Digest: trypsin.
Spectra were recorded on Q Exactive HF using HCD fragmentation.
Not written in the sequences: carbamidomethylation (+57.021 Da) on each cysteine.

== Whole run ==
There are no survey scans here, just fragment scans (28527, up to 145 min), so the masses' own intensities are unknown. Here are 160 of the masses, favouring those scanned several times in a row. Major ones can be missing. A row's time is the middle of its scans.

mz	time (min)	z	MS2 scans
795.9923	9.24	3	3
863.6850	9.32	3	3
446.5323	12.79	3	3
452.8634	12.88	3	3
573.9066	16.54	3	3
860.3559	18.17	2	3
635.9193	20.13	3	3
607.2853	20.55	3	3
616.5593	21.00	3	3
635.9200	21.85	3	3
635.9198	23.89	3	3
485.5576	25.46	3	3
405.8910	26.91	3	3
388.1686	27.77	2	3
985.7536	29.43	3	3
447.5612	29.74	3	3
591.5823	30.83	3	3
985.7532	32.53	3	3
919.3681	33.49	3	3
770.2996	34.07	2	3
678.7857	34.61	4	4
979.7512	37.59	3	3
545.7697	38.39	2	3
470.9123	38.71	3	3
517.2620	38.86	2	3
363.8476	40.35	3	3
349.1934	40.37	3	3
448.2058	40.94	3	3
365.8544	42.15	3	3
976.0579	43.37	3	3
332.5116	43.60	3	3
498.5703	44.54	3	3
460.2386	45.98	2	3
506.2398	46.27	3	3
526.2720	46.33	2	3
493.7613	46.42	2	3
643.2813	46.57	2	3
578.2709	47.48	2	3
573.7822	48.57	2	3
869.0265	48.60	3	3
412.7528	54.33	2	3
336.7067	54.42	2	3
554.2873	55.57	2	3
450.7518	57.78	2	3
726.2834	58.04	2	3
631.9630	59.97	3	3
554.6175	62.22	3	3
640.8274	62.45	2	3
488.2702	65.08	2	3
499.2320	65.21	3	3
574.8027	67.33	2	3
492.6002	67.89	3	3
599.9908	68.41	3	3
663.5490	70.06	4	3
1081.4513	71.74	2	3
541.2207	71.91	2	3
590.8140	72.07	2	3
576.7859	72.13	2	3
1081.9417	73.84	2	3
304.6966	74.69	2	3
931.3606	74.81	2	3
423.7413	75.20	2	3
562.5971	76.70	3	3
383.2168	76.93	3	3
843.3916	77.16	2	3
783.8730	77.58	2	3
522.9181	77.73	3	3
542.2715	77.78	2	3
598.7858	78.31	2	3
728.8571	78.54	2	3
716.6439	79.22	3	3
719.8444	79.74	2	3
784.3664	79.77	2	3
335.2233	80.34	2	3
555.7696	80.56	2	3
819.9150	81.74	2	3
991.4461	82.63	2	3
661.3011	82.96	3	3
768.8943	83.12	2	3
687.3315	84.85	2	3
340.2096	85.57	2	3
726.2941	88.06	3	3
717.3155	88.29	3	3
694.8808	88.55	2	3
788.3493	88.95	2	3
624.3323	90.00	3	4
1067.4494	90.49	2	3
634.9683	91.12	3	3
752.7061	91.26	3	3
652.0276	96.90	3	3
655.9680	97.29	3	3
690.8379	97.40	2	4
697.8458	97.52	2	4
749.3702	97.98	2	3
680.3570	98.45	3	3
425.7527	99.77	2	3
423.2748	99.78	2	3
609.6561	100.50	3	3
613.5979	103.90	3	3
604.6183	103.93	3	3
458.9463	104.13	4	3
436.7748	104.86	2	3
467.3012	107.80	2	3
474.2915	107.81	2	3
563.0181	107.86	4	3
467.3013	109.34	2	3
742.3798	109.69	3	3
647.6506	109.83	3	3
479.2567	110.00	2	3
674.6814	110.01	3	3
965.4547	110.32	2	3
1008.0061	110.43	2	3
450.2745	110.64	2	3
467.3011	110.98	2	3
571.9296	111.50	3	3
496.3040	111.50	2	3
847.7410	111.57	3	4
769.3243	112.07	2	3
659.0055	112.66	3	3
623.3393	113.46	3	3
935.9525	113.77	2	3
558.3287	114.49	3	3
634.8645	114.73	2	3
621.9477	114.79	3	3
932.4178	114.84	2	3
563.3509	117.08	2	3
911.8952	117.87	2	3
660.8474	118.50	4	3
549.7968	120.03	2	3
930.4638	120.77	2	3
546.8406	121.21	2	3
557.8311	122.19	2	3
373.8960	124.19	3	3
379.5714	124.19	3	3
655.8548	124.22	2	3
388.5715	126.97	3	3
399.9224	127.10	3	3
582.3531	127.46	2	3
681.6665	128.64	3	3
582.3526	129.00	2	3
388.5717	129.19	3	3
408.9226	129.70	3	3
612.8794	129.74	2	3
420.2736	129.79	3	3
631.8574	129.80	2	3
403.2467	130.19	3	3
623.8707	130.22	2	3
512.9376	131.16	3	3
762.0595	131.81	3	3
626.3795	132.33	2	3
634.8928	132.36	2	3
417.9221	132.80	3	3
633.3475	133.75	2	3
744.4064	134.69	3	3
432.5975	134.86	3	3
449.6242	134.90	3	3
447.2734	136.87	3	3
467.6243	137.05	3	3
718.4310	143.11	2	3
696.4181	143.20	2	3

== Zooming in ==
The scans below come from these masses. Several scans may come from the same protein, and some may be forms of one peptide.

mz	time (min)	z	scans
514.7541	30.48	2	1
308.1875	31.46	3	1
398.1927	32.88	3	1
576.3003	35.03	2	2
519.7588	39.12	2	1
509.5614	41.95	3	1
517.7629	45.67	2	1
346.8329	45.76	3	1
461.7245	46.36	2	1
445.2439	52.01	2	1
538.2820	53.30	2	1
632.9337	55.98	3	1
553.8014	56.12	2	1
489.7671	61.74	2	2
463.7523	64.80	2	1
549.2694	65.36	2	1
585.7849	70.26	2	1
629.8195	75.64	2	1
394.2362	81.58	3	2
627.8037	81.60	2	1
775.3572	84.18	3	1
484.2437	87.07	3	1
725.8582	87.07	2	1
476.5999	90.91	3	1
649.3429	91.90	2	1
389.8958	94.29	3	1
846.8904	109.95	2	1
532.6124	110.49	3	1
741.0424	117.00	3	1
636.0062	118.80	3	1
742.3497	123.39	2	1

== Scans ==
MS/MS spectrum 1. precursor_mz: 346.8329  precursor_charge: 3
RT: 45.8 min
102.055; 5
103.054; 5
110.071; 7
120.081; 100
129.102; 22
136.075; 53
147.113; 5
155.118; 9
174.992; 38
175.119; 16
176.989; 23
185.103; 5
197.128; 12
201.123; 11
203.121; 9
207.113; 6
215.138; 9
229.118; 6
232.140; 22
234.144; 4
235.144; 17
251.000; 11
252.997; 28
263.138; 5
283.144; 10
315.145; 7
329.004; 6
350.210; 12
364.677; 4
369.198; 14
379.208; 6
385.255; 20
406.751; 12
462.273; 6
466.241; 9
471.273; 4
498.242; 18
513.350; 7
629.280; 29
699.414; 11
Labelled peaks: 175.119 is y1 +R; 232.140 is y2 +G; 369.198 is y3 +H; 185.103 is y3++; 498.242 is y4 +E; 629.280 is y5 +M; 315.145 is y5++; 364.677 is y6++ +V; 283.144 is a2; 235.144 is int YV-CO; 263.138 is int YV; 102.055 is imm E; 110.071 is imm H; 120.081 is imm F; 136.075 is imm Y
Putative IDs: {"FYVMEHGR": "99%"}

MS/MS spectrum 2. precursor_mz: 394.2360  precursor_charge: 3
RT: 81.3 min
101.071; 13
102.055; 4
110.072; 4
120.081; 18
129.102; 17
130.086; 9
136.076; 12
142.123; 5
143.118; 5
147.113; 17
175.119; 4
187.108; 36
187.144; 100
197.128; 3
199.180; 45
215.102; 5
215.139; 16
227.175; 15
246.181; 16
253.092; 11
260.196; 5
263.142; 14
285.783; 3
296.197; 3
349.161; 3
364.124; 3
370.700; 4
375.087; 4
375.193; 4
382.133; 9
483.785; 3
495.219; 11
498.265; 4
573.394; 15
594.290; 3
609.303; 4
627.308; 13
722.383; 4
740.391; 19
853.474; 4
Labelled peaks: 147.113 is y1 +K; 246.181 is y2 +V; 498.265 is y4 +HD; 627.308 is y5 +E; 740.391 is y6 +I; 370.700 is y6++; 853.474 is y7 +L; 483.785 is y8++ +L; 215.139 is b2 +TI; 129.102 is y1-H2O; 130.086 is y1-NH3; 609.303 is y5-H2O; 722.383 is y6-H2O; 197.128 is b2-H2O; 187.144 is a2; 187.108 is int DV-CO; 199.180 is int IL-CO; 215.102 is int DV; 227.175 is int IL; 253.092 is int HD; 364.124 is int EHD-H2O; 382.133 is int EHD; 495.219 is int IEHD; 102.055 is imm E; 110.072 is imm H
Putative IDs: {"TILLIEHDVK": "99%"}

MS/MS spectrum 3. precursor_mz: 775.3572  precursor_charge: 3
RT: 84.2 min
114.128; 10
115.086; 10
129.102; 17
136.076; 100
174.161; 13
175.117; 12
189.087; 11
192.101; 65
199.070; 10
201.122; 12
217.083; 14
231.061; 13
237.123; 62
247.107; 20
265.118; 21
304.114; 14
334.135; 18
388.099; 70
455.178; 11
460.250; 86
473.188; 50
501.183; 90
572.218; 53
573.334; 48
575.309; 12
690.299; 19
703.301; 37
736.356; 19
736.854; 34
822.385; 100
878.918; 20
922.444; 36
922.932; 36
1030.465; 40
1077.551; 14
Labelled peaks: 175.117 is y1 +R; 460.250 is y4 +PTS; 573.334 is y5 +L; 736.356 is y13++; 822.385 is y15++ +GD; 878.918 is y16++ +L; 922.444 is y17++ +S; 1030.465 is y19++ +SE; 265.118 is b2 +YT; 247.107 is b2-H2O; 334.135 is b3-H2O; 237.123 is a2; 189.087 is int TS; 199.070 is int SE-H2O; 201.122 is int SL; 217.083 is int SE; 304.114 is int SES; 136.076 is imm Y
Putative IDs: {"YTSESLGDYCAGPNHVLPTSR": "90%"}

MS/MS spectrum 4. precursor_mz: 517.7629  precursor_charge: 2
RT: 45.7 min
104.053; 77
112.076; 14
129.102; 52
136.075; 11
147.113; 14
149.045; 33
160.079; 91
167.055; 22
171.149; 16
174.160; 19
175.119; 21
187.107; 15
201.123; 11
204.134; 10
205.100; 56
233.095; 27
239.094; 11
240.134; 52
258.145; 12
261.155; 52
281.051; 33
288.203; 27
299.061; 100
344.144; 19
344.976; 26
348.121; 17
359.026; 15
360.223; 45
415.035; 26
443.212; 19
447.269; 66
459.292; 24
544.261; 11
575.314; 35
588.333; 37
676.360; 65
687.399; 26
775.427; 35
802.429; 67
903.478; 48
Labelled peaks: 147.113 is y1 +K; 204.134 is y2 +G; 261.155 is y3 +G; 360.223 is y4 +V; 459.292 is y5 +V; 588.333 is y6 +E; 687.399 is y7 +V; 802.429 is y8 +D; 903.478 is y9 +T; 233.095 is b2 +MT; 348.121 is b3 +D; 129.102 is y1-H2O; 187.107 is y2-NH3; 205.100 is a2; 344.144 is int DVE; 443.212 is int DVEV; 104.053 is imm M
Putative IDs: {"MTDVEVVGGK": "99%"}

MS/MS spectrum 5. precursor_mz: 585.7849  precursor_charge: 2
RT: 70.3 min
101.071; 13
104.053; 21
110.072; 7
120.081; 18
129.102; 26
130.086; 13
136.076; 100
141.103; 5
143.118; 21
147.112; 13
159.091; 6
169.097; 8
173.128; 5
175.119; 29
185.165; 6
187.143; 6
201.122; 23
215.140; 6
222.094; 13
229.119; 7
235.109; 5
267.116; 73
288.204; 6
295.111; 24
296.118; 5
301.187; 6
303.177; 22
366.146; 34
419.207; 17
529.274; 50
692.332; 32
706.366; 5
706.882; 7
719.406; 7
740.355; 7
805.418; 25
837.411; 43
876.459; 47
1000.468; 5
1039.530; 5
Labelled peaks: 175.119 is y1 +R; 303.177 is y2 +Q; 529.274 is y4 +PE; 692.332 is y5 +Y; 805.418 is y6 +L; 876.459 is y7 +A; 1039.530 is y8 +Y; 295.111 is b2 +MY; 366.146 is b3 +A; 267.116 is a2; 235.109 is int YA; 101.071 is imm Q; 104.053 is imm M; 136.076 is imm Y
Putative IDs: {"MYALYPEQR": "99%"}

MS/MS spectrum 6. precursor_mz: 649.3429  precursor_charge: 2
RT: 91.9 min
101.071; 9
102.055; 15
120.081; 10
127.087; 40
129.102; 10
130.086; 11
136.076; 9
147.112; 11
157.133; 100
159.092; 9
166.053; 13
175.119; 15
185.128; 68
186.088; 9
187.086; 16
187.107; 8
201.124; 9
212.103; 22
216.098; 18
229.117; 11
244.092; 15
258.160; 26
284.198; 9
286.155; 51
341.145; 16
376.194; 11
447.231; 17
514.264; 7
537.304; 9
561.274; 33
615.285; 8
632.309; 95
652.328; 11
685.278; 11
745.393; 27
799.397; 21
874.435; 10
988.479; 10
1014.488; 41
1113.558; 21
Labelled peaks: 147.112 is y1 +K; 537.304 is y4 +QYV; 652.328 is y5 +D; 799.397 is y6 +F; 1014.488 is y8 +SQ; 1113.558 is y9 +V; 185.128 is b2 +AI; 284.198 is b3 +V; 129.102 is y1-H2O; 130.086 is y1-NH3; 157.133 is a2; 101.071 is imm Q; 120.081 is imm F; 136.076 is imm Y
Putative IDs: {"AIVSQFDQYVK": "99%"}
Likely co-fragmented peptide: VWLDPNETNEIANANSR [z=3] - 175.119 is y1; 286.155 is b2; 376.194 is y3; 447.231 is y4; 514.264 is b4; 561.274 is y5; 632.309 is y6; 745.393 is y7; 874.435 is y8; 988.479 is y9

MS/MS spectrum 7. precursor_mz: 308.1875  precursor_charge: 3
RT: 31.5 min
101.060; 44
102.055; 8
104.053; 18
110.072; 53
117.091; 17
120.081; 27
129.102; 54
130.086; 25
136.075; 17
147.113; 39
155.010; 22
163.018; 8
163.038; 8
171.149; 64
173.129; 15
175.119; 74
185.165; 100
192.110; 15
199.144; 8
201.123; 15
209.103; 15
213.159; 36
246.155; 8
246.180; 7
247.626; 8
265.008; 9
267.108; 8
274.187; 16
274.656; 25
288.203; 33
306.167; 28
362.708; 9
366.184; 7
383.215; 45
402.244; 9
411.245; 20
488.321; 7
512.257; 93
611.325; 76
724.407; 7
Labelled peaks: 175.119 is y1 +R; 246.155 is y2 +A; 383.215 is y3 +H; 192.110 is y3++; 512.257 is y4 +E; 611.325 is y5 +V; 306.167 is y5++; 724.407 is y6 +L; 362.708 is y6++; 199.144 is b2 +VV; 366.184 is y3-NH3; 247.626 is y4-H2O++; 171.149 is a2; 185.165 is int VL-CO; 209.103 is int HA; 213.159 is int VL; 267.108 is int EH; 102.055 is imm E; 110.072 is imm H
Putative IDs: {"VVLVEHAR": "99%"}

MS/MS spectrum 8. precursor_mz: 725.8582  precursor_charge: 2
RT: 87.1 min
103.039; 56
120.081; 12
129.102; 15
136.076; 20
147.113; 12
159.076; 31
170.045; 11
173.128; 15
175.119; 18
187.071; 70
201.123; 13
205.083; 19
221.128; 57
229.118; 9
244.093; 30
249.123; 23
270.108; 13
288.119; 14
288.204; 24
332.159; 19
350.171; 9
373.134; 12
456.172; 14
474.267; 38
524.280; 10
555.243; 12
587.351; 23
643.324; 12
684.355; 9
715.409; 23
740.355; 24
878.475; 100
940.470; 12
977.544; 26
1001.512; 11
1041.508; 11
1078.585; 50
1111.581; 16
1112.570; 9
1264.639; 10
Labelled peaks: 175.119 is y1 +R; 288.204 is y2 +I; 474.267 is y4 +GE; 587.351 is y5 +I; 715.409 is y6 +Q; 878.475 is y7 +Y; 977.544 is y8 +V; 1078.585 is y9 +T; 187.071 is b2 +DA; 244.093 is b3 +G; 373.134 is b4 +E; 456.172 is b5-H2O; 555.243 is b6-H2O; 159.076 is a2; 173.128 is int TV-CO; 201.123 is int TV; 270.108 is int GET-H2O; 288.119 is int GET; 136.076 is imm Y
Putative IDs: {"DAGETVYQIGEIR": "90%"}

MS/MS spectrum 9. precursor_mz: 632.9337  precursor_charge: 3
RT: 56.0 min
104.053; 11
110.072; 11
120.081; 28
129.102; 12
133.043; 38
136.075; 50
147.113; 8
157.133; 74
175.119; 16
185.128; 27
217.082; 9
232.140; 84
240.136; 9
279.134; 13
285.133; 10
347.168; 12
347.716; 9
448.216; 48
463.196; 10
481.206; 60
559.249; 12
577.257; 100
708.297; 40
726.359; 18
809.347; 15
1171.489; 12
Labelled peaks: 175.119 is y1 +R; 232.140 is y2 +G; 347.168 is y3 +D; 448.216 is y4 +T; 577.257 is y5 +E; 708.297 is y6 +M; 809.347 is y7 +T; 185.128 is b2 +AI; 726.359 is b7; 559.249 is y5-H2O; 1171.489 is b11-H2O; 157.133 is a2; 217.082 is int DT; 285.133 is int FH; 104.053 is imm M; 110.072 is imm H; 120.081 is imm F; 133.043 is imm C(cam)
Putative IDs: {"AIFHEGACSDTMETDGR": "99%"}

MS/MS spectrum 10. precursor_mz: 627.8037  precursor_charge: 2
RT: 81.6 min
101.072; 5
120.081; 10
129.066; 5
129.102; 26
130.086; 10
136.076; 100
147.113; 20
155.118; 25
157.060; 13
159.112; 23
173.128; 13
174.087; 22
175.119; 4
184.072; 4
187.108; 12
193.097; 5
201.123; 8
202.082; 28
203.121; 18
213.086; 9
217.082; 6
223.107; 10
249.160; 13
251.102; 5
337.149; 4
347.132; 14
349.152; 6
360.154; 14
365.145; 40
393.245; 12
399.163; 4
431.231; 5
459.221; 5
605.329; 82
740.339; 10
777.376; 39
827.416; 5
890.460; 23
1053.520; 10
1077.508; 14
Labelled peaks: 147.113 is y1 +K; 393.245 is y3 +FV; 605.329 is y5 +PD; 777.376 is y7 +GD; 890.460 is y8 +L; 1053.520 is y9 +Y; 202.082 is b2 +NS; 365.145 is b3 +Y; 129.102 is y1-H2O; 130.086 is y1-NH3; 184.072 is b2-H2O; 347.132 is b3-H2O; 174.087 is a2; 337.149 is a3; 213.086 is int DP; 223.107 is int SY-CO; 251.102 is int SY; 360.154 is int PDF; 459.221 is int PDFV; 120.081 is imm F; 136.076 is imm Y
Putative IDs: {"NSYLGDPDFVK": "99%"}

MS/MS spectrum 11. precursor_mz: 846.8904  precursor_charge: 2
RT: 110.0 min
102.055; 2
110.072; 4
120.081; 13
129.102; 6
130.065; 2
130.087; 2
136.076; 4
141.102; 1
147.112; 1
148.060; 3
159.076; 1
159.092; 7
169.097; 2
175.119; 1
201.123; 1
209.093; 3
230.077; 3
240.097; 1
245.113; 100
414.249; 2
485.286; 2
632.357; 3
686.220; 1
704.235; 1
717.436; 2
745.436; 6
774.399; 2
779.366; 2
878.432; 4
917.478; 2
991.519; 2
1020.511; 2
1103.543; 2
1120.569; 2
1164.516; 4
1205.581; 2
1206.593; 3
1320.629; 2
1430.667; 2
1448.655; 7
Labelled peaks: 148.060 is y1 +E; 245.113 is y2 +P; 414.249 is b3 +KVW; 485.286 is b4 +A; 632.357 is b5 +F; 745.436 is b6 +L; 917.478 is b8 +GD; 1103.543 is b10 +GE; 1448.655 is b13 +TDE; 1430.667 is b13-H2O; 230.077 is int GDG; 102.055 is imm E; 120.081 is imm F; 159.092 is imm W
Putative IDs: {"KVWAFLGDGETDEPE": "99%"}

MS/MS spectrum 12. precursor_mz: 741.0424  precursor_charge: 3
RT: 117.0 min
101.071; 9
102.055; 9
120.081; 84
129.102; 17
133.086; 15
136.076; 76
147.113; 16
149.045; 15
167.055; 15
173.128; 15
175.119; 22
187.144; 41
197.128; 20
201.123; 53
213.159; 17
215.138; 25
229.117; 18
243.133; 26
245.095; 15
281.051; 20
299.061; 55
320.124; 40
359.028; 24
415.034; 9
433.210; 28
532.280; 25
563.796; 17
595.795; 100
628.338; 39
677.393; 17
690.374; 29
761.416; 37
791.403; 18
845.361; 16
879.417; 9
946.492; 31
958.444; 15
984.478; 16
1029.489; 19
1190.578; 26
Labelled peaks: 147.113 is y1 +K; 690.374 is y7; 761.416 is y8 +A; 946.492 is y10 +GQ; 1190.578 is y12 +PM(+15.99); 595.795 is y12++; 320.124 is b3 +GDF; 433.210 is b4 +I; 532.280 is b5 +V; 129.102 is y1-H2O; 563.796 is y12-CH4SO++; 101.071 is imm Q; 102.055 is imm E; 120.081 is imm F
Putative IDs: {"GDFIVLTVGEPM(+15.99)GQAGGTNTLK": "90%"}

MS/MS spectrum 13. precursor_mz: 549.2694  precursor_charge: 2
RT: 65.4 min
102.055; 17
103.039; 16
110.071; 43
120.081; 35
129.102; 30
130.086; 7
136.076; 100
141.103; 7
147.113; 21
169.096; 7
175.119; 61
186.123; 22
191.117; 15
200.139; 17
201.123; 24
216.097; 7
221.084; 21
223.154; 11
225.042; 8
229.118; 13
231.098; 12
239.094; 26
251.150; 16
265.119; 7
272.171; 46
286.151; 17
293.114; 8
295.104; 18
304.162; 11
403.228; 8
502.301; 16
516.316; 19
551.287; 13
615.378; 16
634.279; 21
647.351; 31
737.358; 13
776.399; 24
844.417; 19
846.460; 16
Labelled peaks: 175.119 is y1 +R; 304.162 is y2 +E; 403.228 is y3 +V; 516.316 is y4 +I; 647.351 is y5 +M; 776.399 is y6 +E; 286.151 is y2-H2O; 102.055 is imm E; 136.076 is imm Y
Putative IDs: {"GTYEMIVER": "99%"}

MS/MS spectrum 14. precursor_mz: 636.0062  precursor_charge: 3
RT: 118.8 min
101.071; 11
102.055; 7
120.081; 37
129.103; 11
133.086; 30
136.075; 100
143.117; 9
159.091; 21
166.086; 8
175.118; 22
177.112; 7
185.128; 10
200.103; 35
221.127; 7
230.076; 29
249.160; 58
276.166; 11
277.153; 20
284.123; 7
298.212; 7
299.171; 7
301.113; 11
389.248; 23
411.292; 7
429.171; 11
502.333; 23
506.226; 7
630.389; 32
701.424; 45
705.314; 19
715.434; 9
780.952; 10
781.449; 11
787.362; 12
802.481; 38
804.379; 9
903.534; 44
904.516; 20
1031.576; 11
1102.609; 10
Labelled peaks: 175.118 is y1 +R; 276.166 is y2 +T; 389.248 is y3 +L; 502.333 is y4 +L; 630.389 is y5 +Q; 701.424 is y6 +A; 802.481 is y7 +T; 903.534 is y8 +T; 1031.576 is y9 +Q; 1102.609 is y10 +A; 277.153 is b2 +YL; 506.226 is b4 +ND; 705.314 is b6 +AQ; 804.379 is b7 +V; 787.362 is b7-NH3; 249.160 is a2; 200.103 is int AQ; 230.076 is int ND; 299.171 is int AQV; 301.113 is int NDA; 429.171 is int NDAQ; 101.071 is imm Q; 136.075 is imm Y
Putative IDs: {"YLNDAQVAQTTAQLLTR": "99%"}

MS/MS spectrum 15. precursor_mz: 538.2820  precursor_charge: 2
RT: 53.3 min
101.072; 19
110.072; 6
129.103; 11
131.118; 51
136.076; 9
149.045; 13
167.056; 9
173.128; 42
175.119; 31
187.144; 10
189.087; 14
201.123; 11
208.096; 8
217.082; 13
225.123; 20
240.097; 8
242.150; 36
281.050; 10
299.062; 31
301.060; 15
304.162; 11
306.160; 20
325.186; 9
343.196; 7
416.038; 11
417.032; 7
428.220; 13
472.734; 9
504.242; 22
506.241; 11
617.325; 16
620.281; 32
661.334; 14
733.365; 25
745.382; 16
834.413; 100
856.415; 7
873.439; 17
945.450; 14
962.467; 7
Labelled peaks: 175.119 is y1 +R; 306.160 is y2 +M; 506.241 is y4 +AE; 620.281 is y5 +N; 733.365 is y6 +L; 834.413 is y7 +T; 962.467 is y8 +Q; 242.150 is b2 +LQ; 343.196 is b3 +T; 945.450 is y8-NH3; 472.734 is y8-H2O++; 225.123 is b2-NH3; 325.186 is b3-H2O; 101.072 is imm Q
Putative IDs: {"LQTLNAEMR": "99%"}

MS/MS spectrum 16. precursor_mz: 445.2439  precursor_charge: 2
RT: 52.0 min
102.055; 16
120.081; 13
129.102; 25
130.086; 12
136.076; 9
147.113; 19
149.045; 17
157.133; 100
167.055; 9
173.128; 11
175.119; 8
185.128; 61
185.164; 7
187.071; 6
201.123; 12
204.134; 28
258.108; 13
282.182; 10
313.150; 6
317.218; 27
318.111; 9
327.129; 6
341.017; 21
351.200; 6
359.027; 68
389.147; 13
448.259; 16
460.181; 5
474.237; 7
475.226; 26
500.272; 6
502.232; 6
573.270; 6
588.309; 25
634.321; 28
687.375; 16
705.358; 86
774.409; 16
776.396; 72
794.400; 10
Labelled peaks: 147.113 is y1 +K; 204.134 is y2 +G; 317.218 is y3 +L; 448.259 is y4 +M; 634.321 is y6 +GE; 705.358 is y7 +A; 776.396 is y8 +A; 185.128 is b2 +IA; 573.270 is b6; 129.102 is y1-H2O; 130.086 is y1-NH3; 157.133 is a2; 187.071 is int GE; 258.108 is int AGE; 318.111 is int GEM; 389.147 is int AGEM; 102.055 is imm E
Putative IDs: {"IAAGEMLGK": "99%"}

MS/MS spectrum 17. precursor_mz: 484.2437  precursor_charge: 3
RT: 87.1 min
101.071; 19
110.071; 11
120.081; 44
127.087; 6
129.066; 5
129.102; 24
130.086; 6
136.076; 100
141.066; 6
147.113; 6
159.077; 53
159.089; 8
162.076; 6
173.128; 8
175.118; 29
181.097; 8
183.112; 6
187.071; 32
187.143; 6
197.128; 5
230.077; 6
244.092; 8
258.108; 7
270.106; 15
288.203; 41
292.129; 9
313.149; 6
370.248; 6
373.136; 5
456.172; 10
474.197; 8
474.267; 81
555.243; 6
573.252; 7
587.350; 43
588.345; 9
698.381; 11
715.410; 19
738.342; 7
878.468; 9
Same neutral mass as scan 8, at another charge and at about the same time. The peaks in common include that scan's b3, b4, y1, y2, y4, y5, y6 and y7.
Labelled peaks: 175.118 is y1 +R; 288.203 is y2 +I; 474.267 is y4 +GE; 587.350 is y5 +I; 715.410 is y6 +Q; 878.468 is y7 +Y; 187.071 is b2 +DA; 244.092 is b3 +G; 373.136 is b4 +E; 573.252 is b6 +TV; 698.381 is y6-NH3; 456.172 is b5-H2O; 555.243 is b6-H2O; 159.077 is a2; 129.066 is int AG; 258.108 is int AGE; 292.129 is int YQ; 101.071 is imm Q; 136.076 is imm Y
Putative IDs: {"DAGETVYQIGEIR": "99%"}

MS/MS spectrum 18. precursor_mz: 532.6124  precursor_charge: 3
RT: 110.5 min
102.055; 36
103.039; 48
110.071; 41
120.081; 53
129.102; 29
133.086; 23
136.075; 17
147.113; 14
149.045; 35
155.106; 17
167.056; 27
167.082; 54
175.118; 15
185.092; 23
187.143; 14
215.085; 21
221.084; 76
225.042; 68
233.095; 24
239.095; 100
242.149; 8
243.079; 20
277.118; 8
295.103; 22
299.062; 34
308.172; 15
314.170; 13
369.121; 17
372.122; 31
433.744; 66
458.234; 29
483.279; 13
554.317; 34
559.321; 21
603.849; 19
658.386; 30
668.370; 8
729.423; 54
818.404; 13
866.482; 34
Labelled peaks: 175.118 is y1 +R; 559.321 is y5; 658.386 is y6 +V; 729.423 is y7 +A; 866.482 is y8 +H; 433.744 is y8++; 483.279 is y9++ +V; 554.317 is y11++ +AA; 603.849 is y12++ +V; 668.370 is y13++ +E; 243.079 is b2-H2O; 372.122 is b3-H2O; 102.055 is a1; 233.095 is a2; 242.149 is int VAA; 308.172 is int AVH; 314.170 is int AEL; 110.071 is imm H
Putative IDs: {"EMEVAAVHAVAELAR": "99%"}

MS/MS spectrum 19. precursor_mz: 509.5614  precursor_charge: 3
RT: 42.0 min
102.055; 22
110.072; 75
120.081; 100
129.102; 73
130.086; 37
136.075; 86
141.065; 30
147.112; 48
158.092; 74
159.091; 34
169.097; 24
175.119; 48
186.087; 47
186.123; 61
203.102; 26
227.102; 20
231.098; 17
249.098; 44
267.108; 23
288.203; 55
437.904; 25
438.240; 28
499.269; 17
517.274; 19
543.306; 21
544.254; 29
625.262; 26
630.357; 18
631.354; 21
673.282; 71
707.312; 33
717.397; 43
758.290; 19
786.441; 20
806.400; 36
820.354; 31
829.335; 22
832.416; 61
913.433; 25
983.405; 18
Labelled peaks: 147.112 is y1 +K; 544.254 is y4 +HEM; 707.312 is y5 +Y; 673.282 is b6; 820.354 is b7 +F; 983.405 is b8 +Y; 625.262 is b10++ +HE; 129.102 is y1-H2O; 130.086 is y1-NH3; 102.055 is imm E; 110.072 is imm H; 120.081 is imm F; 136.075 is imm Y
Putative IDs: {"TREGNDFYHEMK": "90%"}

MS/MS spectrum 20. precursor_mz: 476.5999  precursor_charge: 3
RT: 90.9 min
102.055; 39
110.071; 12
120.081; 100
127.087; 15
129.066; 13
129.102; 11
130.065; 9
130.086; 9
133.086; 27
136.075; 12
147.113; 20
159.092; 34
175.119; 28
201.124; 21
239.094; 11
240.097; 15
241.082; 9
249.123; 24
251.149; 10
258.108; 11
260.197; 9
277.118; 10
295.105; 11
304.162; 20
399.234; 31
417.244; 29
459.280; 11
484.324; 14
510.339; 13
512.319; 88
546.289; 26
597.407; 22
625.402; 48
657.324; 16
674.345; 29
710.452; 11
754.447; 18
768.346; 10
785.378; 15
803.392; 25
Labelled peaks: 175.119 is y1 +R; 304.162 is y2 +E; 417.244 is y3 +I; 546.289 is y4 +E; 674.345 is y5 +Q; 803.392 is y6 +E; 399.234 is b3 +RLE; 512.319 is b4 +L; 625.402 is b5 +I; 754.447 is b6 +E; 657.324 is y5-NH3; 785.378 is y6-H2O; 127.087 is b2-NH3++; 484.324 is a4; 597.407 is a5; 240.097 is int EQ-H2O; 258.108 is int EQ; 102.055 is imm E
Putative IDs: {"RLELIEQEIER": "99%"}

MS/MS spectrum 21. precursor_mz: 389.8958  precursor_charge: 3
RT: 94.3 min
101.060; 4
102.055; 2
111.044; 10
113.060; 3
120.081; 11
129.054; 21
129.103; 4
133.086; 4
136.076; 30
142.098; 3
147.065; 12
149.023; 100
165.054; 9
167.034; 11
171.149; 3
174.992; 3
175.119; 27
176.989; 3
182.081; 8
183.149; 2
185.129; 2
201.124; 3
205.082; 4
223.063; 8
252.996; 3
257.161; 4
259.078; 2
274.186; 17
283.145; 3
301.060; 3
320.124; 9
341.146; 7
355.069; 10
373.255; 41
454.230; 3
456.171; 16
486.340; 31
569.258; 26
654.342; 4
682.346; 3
Labelled peaks: 175.119 is y1 +R; 274.186 is y2 +V; 373.255 is y3 +V; 486.340 is y4 +L; 454.230 is b4; 569.258 is b5 +D; 682.346 is b6 +I; 257.161 is y2-NH3; 183.149 is a2; 654.342 is a6; 341.146 is int PDQ; 456.171 is int PDQD
Putative IDs: {"LPDQDILVVR": "99%"}

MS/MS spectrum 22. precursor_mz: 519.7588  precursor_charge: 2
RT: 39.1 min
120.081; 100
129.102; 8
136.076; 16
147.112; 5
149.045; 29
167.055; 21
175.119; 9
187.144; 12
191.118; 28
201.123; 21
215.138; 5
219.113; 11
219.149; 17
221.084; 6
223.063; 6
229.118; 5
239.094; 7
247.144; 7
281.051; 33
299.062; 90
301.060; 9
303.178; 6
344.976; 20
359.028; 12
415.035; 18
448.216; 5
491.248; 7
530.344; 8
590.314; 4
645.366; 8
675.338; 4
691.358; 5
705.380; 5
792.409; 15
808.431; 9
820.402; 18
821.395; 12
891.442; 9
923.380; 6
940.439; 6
Labelled peaks: 147.112 is y1 +K; 705.380 is y6; 820.402 is y7 +D; 891.442 is y8 +A; 219.113 is b2 +FA; 129.102 is y1-H2O; 191.118 is a2; 120.081 is imm F
Putative IDs: {"FADTDTQLK": "99%"}

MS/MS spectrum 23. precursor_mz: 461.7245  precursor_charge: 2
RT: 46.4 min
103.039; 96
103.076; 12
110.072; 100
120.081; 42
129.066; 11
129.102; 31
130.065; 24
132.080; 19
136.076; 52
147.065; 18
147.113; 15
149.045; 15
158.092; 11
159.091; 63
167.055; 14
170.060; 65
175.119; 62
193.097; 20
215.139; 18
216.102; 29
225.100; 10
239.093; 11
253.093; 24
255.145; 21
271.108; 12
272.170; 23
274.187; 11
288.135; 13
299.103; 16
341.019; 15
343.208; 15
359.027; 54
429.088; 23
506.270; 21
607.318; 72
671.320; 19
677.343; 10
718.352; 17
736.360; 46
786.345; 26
Labelled peaks: 175.119 is y1 +R; 272.170 is y2 +P; 343.208 is y3 +A; 506.270 is y4 +Y; 607.318 is y5 +T; 736.360 is y6 +E; 158.092 is y1-NH3; 255.145 is y2-NH3; 718.352 is y6-H2O; 288.135 is a2; 136.076 is imm Y; 159.091 is imm W
Putative IDs: {"WETYAPR": "99%"}

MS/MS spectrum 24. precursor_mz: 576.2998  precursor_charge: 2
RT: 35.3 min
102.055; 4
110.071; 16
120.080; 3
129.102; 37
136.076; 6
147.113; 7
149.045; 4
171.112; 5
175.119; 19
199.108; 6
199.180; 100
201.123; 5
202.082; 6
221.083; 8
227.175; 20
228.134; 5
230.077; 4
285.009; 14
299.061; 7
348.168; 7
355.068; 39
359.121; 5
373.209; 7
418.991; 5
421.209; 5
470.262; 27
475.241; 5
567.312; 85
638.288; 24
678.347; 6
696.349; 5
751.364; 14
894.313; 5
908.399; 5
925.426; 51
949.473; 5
Labelled peaks: 147.113 is y1 +K; 373.209 is y3 +PE; 470.262 is y4 +P; 567.312 is y5 +P; 696.349 is y6 +E; 925.426 is y8 +ND; 227.175 is b2 +LI; 129.102 is y1-H2O; 678.347 is y6-H2O; 908.399 is y8-NH3; 199.180 is a2; 202.082 is int ND-CO; 228.134 is int IN; 230.077 is int ND; 359.121 is int NDE; 421.209 is int EPPP; 102.055 is imm E
Putative IDs: {"LINDEPPPEK": "99%"}

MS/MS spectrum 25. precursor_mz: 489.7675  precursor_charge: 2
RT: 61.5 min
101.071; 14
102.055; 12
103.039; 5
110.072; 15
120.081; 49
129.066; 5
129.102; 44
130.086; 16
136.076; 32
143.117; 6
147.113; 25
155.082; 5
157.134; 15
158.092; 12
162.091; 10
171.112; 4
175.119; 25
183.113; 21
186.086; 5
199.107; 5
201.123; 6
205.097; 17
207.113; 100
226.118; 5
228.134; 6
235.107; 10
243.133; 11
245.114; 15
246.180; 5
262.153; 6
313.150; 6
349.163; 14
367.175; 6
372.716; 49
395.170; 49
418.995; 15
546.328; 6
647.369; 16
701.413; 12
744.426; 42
Labelled peaks: 147.113 is y1 +K; 546.328 is y5; 647.369 is y6 +T; 744.426 is y7 +P; 372.716 is y7++; 235.107 is b2 +SF; 129.102 is y1-H2O; 130.086 is y1-NH3; 201.123 is y2-NH3; 207.113 is a2; 171.112 is int PT-CO; 199.107 is int PT; 228.134 is int NL; 313.150 is int PTN; 120.081 is imm F
Putative IDs: {"SFPTNLTAK": "95%"}

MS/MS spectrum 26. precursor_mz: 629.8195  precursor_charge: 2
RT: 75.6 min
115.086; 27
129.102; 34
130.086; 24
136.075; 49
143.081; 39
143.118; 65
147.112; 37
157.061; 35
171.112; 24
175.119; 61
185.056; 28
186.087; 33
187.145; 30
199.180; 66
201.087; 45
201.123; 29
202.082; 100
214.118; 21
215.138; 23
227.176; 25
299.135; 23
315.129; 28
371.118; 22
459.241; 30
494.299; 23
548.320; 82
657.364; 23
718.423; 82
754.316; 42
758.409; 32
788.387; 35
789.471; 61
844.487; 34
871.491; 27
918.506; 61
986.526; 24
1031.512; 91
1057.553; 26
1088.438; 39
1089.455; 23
Labelled peaks: 147.112 is y1 +K; 494.299 is y4 +YAI; 657.364 is y5 +Y; 758.409 is y6 +T; 871.491 is y7 +L; 986.526 is y8 +D; 1057.553 is y9 +A; 202.082 is b2 +SN; 129.102 is y1-H2O; 130.086 is y1-NH3; 185.056 is b2-NH3; 371.118 is b4-NH3; 136.075 is imm Y
Putative IDs: {"SNADLTYYAIK": "99%"}

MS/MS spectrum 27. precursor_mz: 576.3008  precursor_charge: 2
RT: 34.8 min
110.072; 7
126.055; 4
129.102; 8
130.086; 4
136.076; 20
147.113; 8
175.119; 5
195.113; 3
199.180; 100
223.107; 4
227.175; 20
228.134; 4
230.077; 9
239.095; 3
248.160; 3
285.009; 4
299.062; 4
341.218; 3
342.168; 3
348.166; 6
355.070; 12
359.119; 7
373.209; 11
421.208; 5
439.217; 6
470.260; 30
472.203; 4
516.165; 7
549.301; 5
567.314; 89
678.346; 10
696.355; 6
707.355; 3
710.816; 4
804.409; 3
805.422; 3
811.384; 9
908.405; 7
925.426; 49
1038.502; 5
The same precursor as scan 24. Shared peaks include that scan's b2, y1, y3, y4, y5, y6 and y8.
Labelled peaks: 147.113 is y1 +K; 373.209 is y3 +PE; 470.260 is y4 +P; 567.314 is y5 +P; 696.355 is y6 +E; 811.384 is y7 +D; 925.426 is y8 +N; 1038.502 is y9 +I; 227.175 is b2 +LI; 341.218 is b3 +N; 129.102 is y1-H2O; 130.086 is y1-NH3; 549.301 is y5-H2O; 678.346 is y6-H2O; 908.405 is y8-NH3; 439.217 is b4-NH3; 199.180 is a2; 195.113 is int PP; 228.134 is int IN; 230.077 is int ND; 359.119 is int NDE; 421.208 is int EPPP; 472.203 is int INDE
Putative IDs: {"LINDEPPPEK": "99%"}

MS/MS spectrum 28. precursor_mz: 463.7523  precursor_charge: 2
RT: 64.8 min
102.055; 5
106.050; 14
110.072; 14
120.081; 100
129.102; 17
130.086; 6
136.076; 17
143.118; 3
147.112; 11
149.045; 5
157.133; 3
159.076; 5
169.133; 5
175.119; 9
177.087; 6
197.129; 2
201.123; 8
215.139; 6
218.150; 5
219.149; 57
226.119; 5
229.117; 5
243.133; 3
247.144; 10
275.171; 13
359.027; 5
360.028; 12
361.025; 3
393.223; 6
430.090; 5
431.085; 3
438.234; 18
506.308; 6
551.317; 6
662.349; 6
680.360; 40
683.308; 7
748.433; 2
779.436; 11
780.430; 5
Labelled peaks: 147.112 is y1 +K; 218.150 is y2 +A; 275.171 is y3 +G; 438.234 is y4 +Y; 551.317 is y5 +I; 680.360 is y6 +E; 779.436 is y7 +V; 247.144 is b2 +FV; 129.102 is y1-H2O; 130.086 is y1-NH3; 201.123 is y2-NH3; 662.349 is y6-H2O; 219.149 is a2; 215.139 is int EI-CO; 229.117 is int VE; 243.133 is int EI; 102.055 is imm E; 120.081 is imm F; 136.076 is imm Y
Putative IDs: {"FVEIYGAK": "99%"}

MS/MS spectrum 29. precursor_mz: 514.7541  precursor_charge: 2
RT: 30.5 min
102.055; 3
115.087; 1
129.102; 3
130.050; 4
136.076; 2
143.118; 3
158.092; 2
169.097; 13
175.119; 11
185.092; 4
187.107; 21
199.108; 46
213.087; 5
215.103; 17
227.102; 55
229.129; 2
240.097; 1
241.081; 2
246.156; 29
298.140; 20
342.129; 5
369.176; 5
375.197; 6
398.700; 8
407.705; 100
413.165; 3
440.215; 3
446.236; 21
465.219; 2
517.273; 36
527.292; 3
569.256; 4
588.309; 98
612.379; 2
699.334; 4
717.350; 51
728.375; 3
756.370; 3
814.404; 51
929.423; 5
Labelled peaks: 175.119 is y1 +R; 246.156 is y2 +A; 375.197 is y3 +E; 446.236 is y4 +A; 517.273 is y5 +A; 588.309 is y6 +A; 717.350 is y7 +E; 814.404 is y8 +P; 407.705 is y8++; 929.423 is y9 +D; 465.219 is y9++; 215.103 is b2 +VD; 158.092 is y1-NH3; 229.129 is y2-NH3; 699.334 is y7-H2O; 398.700 is y8-H2O++; 187.107 is a2; 185.092 is int DP-CO; 199.108 is int PE-CO; 213.087 is int DP; 227.102 is int PE; 298.140 is int PEA; 342.129 is int DPE; 369.176 is int PEAA; 413.165 is int DPEA; 440.215 is int PEAAA; 569.256 is int PEAAAE; 102.055 is imm E
Putative IDs: {"VDPEAAAEAR": "99%"}

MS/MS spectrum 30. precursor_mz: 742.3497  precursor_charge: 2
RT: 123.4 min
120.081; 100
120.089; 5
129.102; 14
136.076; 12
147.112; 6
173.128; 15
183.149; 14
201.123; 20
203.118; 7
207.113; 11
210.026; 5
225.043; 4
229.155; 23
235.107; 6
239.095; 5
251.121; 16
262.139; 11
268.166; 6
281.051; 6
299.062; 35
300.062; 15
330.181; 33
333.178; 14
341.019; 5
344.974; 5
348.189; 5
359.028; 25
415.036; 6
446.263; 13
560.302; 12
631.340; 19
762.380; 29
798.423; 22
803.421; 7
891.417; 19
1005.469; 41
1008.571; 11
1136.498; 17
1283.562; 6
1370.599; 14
Labelled peaks: 147.112 is y1 +K; 262.139 is y2 +D; 333.178 is y3 +A; 446.263 is y4 +L; 560.302 is y5 +N; 631.340 is y6 +A; 762.380 is y7 +M; 891.417 is y8 +E; 1005.469 is y9 +N; 1136.498 is y10 +M; 1283.562 is y11 +F; 1370.599 is y12 +S; 201.123 is b2 +IS; 348.189 is b3 +F; 129.102 is y1-H2O; 330.181 is b3-H2O; 173.128 is a2; 207.113 is int SF-CO; 235.107 is int SF; 120.081 is imm F
Putative IDs: {"ISFMNEMANLADK": "99%"}

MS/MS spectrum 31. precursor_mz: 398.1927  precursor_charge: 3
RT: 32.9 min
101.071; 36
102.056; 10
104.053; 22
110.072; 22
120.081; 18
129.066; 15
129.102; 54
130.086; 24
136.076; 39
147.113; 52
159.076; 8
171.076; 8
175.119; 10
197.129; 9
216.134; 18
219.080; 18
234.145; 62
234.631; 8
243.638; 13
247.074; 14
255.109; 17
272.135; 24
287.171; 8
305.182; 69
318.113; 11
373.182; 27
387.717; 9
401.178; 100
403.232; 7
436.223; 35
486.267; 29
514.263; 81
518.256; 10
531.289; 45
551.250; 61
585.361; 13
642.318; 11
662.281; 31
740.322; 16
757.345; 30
Labelled peaks: 147.113 is y1 +K; 436.223 is y4 +M(+15.99)AA; 551.250 is y5 +D; 272.135 is b2 +DR; 401.178 is b3 +E; 514.263 is b4 +L; 642.318 is b5 +Q; 757.345 is b6 +D; 129.102 is y1-H2O; 130.086 is y1-NH3; 662.281 is y6-NH3; 255.109 is b2-NH3; 740.322 is b6-NH3; 373.182 is a3; 486.267 is a4; 219.080 is int M(+15.99)A; 101.071 is imm Q; 102.056 is imm E; 104.053 is imm M
Putative IDs: {"DRELQDM(+15.99)AAK": "99%"}

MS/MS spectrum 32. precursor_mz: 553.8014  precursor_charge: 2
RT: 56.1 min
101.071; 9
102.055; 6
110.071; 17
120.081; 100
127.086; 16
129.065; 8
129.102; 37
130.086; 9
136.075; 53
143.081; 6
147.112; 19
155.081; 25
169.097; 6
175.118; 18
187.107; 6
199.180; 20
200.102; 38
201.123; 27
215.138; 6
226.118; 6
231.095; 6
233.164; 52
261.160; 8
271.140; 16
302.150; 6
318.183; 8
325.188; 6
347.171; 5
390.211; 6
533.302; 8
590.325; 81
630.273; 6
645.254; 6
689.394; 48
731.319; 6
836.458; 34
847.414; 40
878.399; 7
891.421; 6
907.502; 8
Labelled peaks: 175.118 is y1 +R; 533.302 is y5; 590.325 is y6 +G; 689.394 is y7 +V; 836.458 is y8 +F; 907.502 is y9 +A; 129.065 is b2 +GA; 200.102 is b3 +A; 271.140 is b4 +A; 101.071 is a2; 143.081 is int AA; 201.123 is int TV; 318.183 is int AFV; 120.081 is imm F
Putative IDs: {"GAAAFVGGTVTR": "99%"}

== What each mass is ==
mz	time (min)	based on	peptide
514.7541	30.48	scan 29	VDPEAAAEAR
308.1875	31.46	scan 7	VVLVEHAR
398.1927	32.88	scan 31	DRELQDM(+15.99)AAK
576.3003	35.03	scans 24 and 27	LINDEPPPEK
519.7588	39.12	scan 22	FADTDTQLK
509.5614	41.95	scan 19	TREGNDFYHEMK
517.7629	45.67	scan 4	MTDVEVVGGK
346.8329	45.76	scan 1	FYVMEHGR
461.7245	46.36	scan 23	WETYAPR
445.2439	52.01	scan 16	IAAGEMLGK
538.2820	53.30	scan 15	LQTLNAEMR
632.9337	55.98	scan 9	AIFHEGACSDTMETDGR
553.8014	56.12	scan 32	GAAAFVGGTVTR
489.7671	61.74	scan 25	SFPTNLTAK
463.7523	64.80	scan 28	FVEIYGAK
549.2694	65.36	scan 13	GTYEMIVER
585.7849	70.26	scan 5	MYALYPEQR
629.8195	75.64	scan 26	SNADLTYYAIK
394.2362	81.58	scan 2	TILLIEHDVK
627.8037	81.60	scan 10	NSYLGDPDFVK
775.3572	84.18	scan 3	YTSESLGDYCAGPNHVLPTSR
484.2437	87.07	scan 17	DAGETVYQIGEIR
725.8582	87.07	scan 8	DAGETVYQIGEIR
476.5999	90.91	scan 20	RLELIEQEIER
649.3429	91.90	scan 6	AIVSQFDQYVK
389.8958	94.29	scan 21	LPDQDILVVR
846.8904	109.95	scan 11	KVWAFLGDGETDEPE
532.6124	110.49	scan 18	EMEVAAVHAVAELAR
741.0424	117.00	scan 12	GDFIVLTVGEPM(+15.99)GQAGGTNTLK
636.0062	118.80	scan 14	YLNDAQVAQTTAQLLTR
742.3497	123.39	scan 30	ISFMNEMANLADK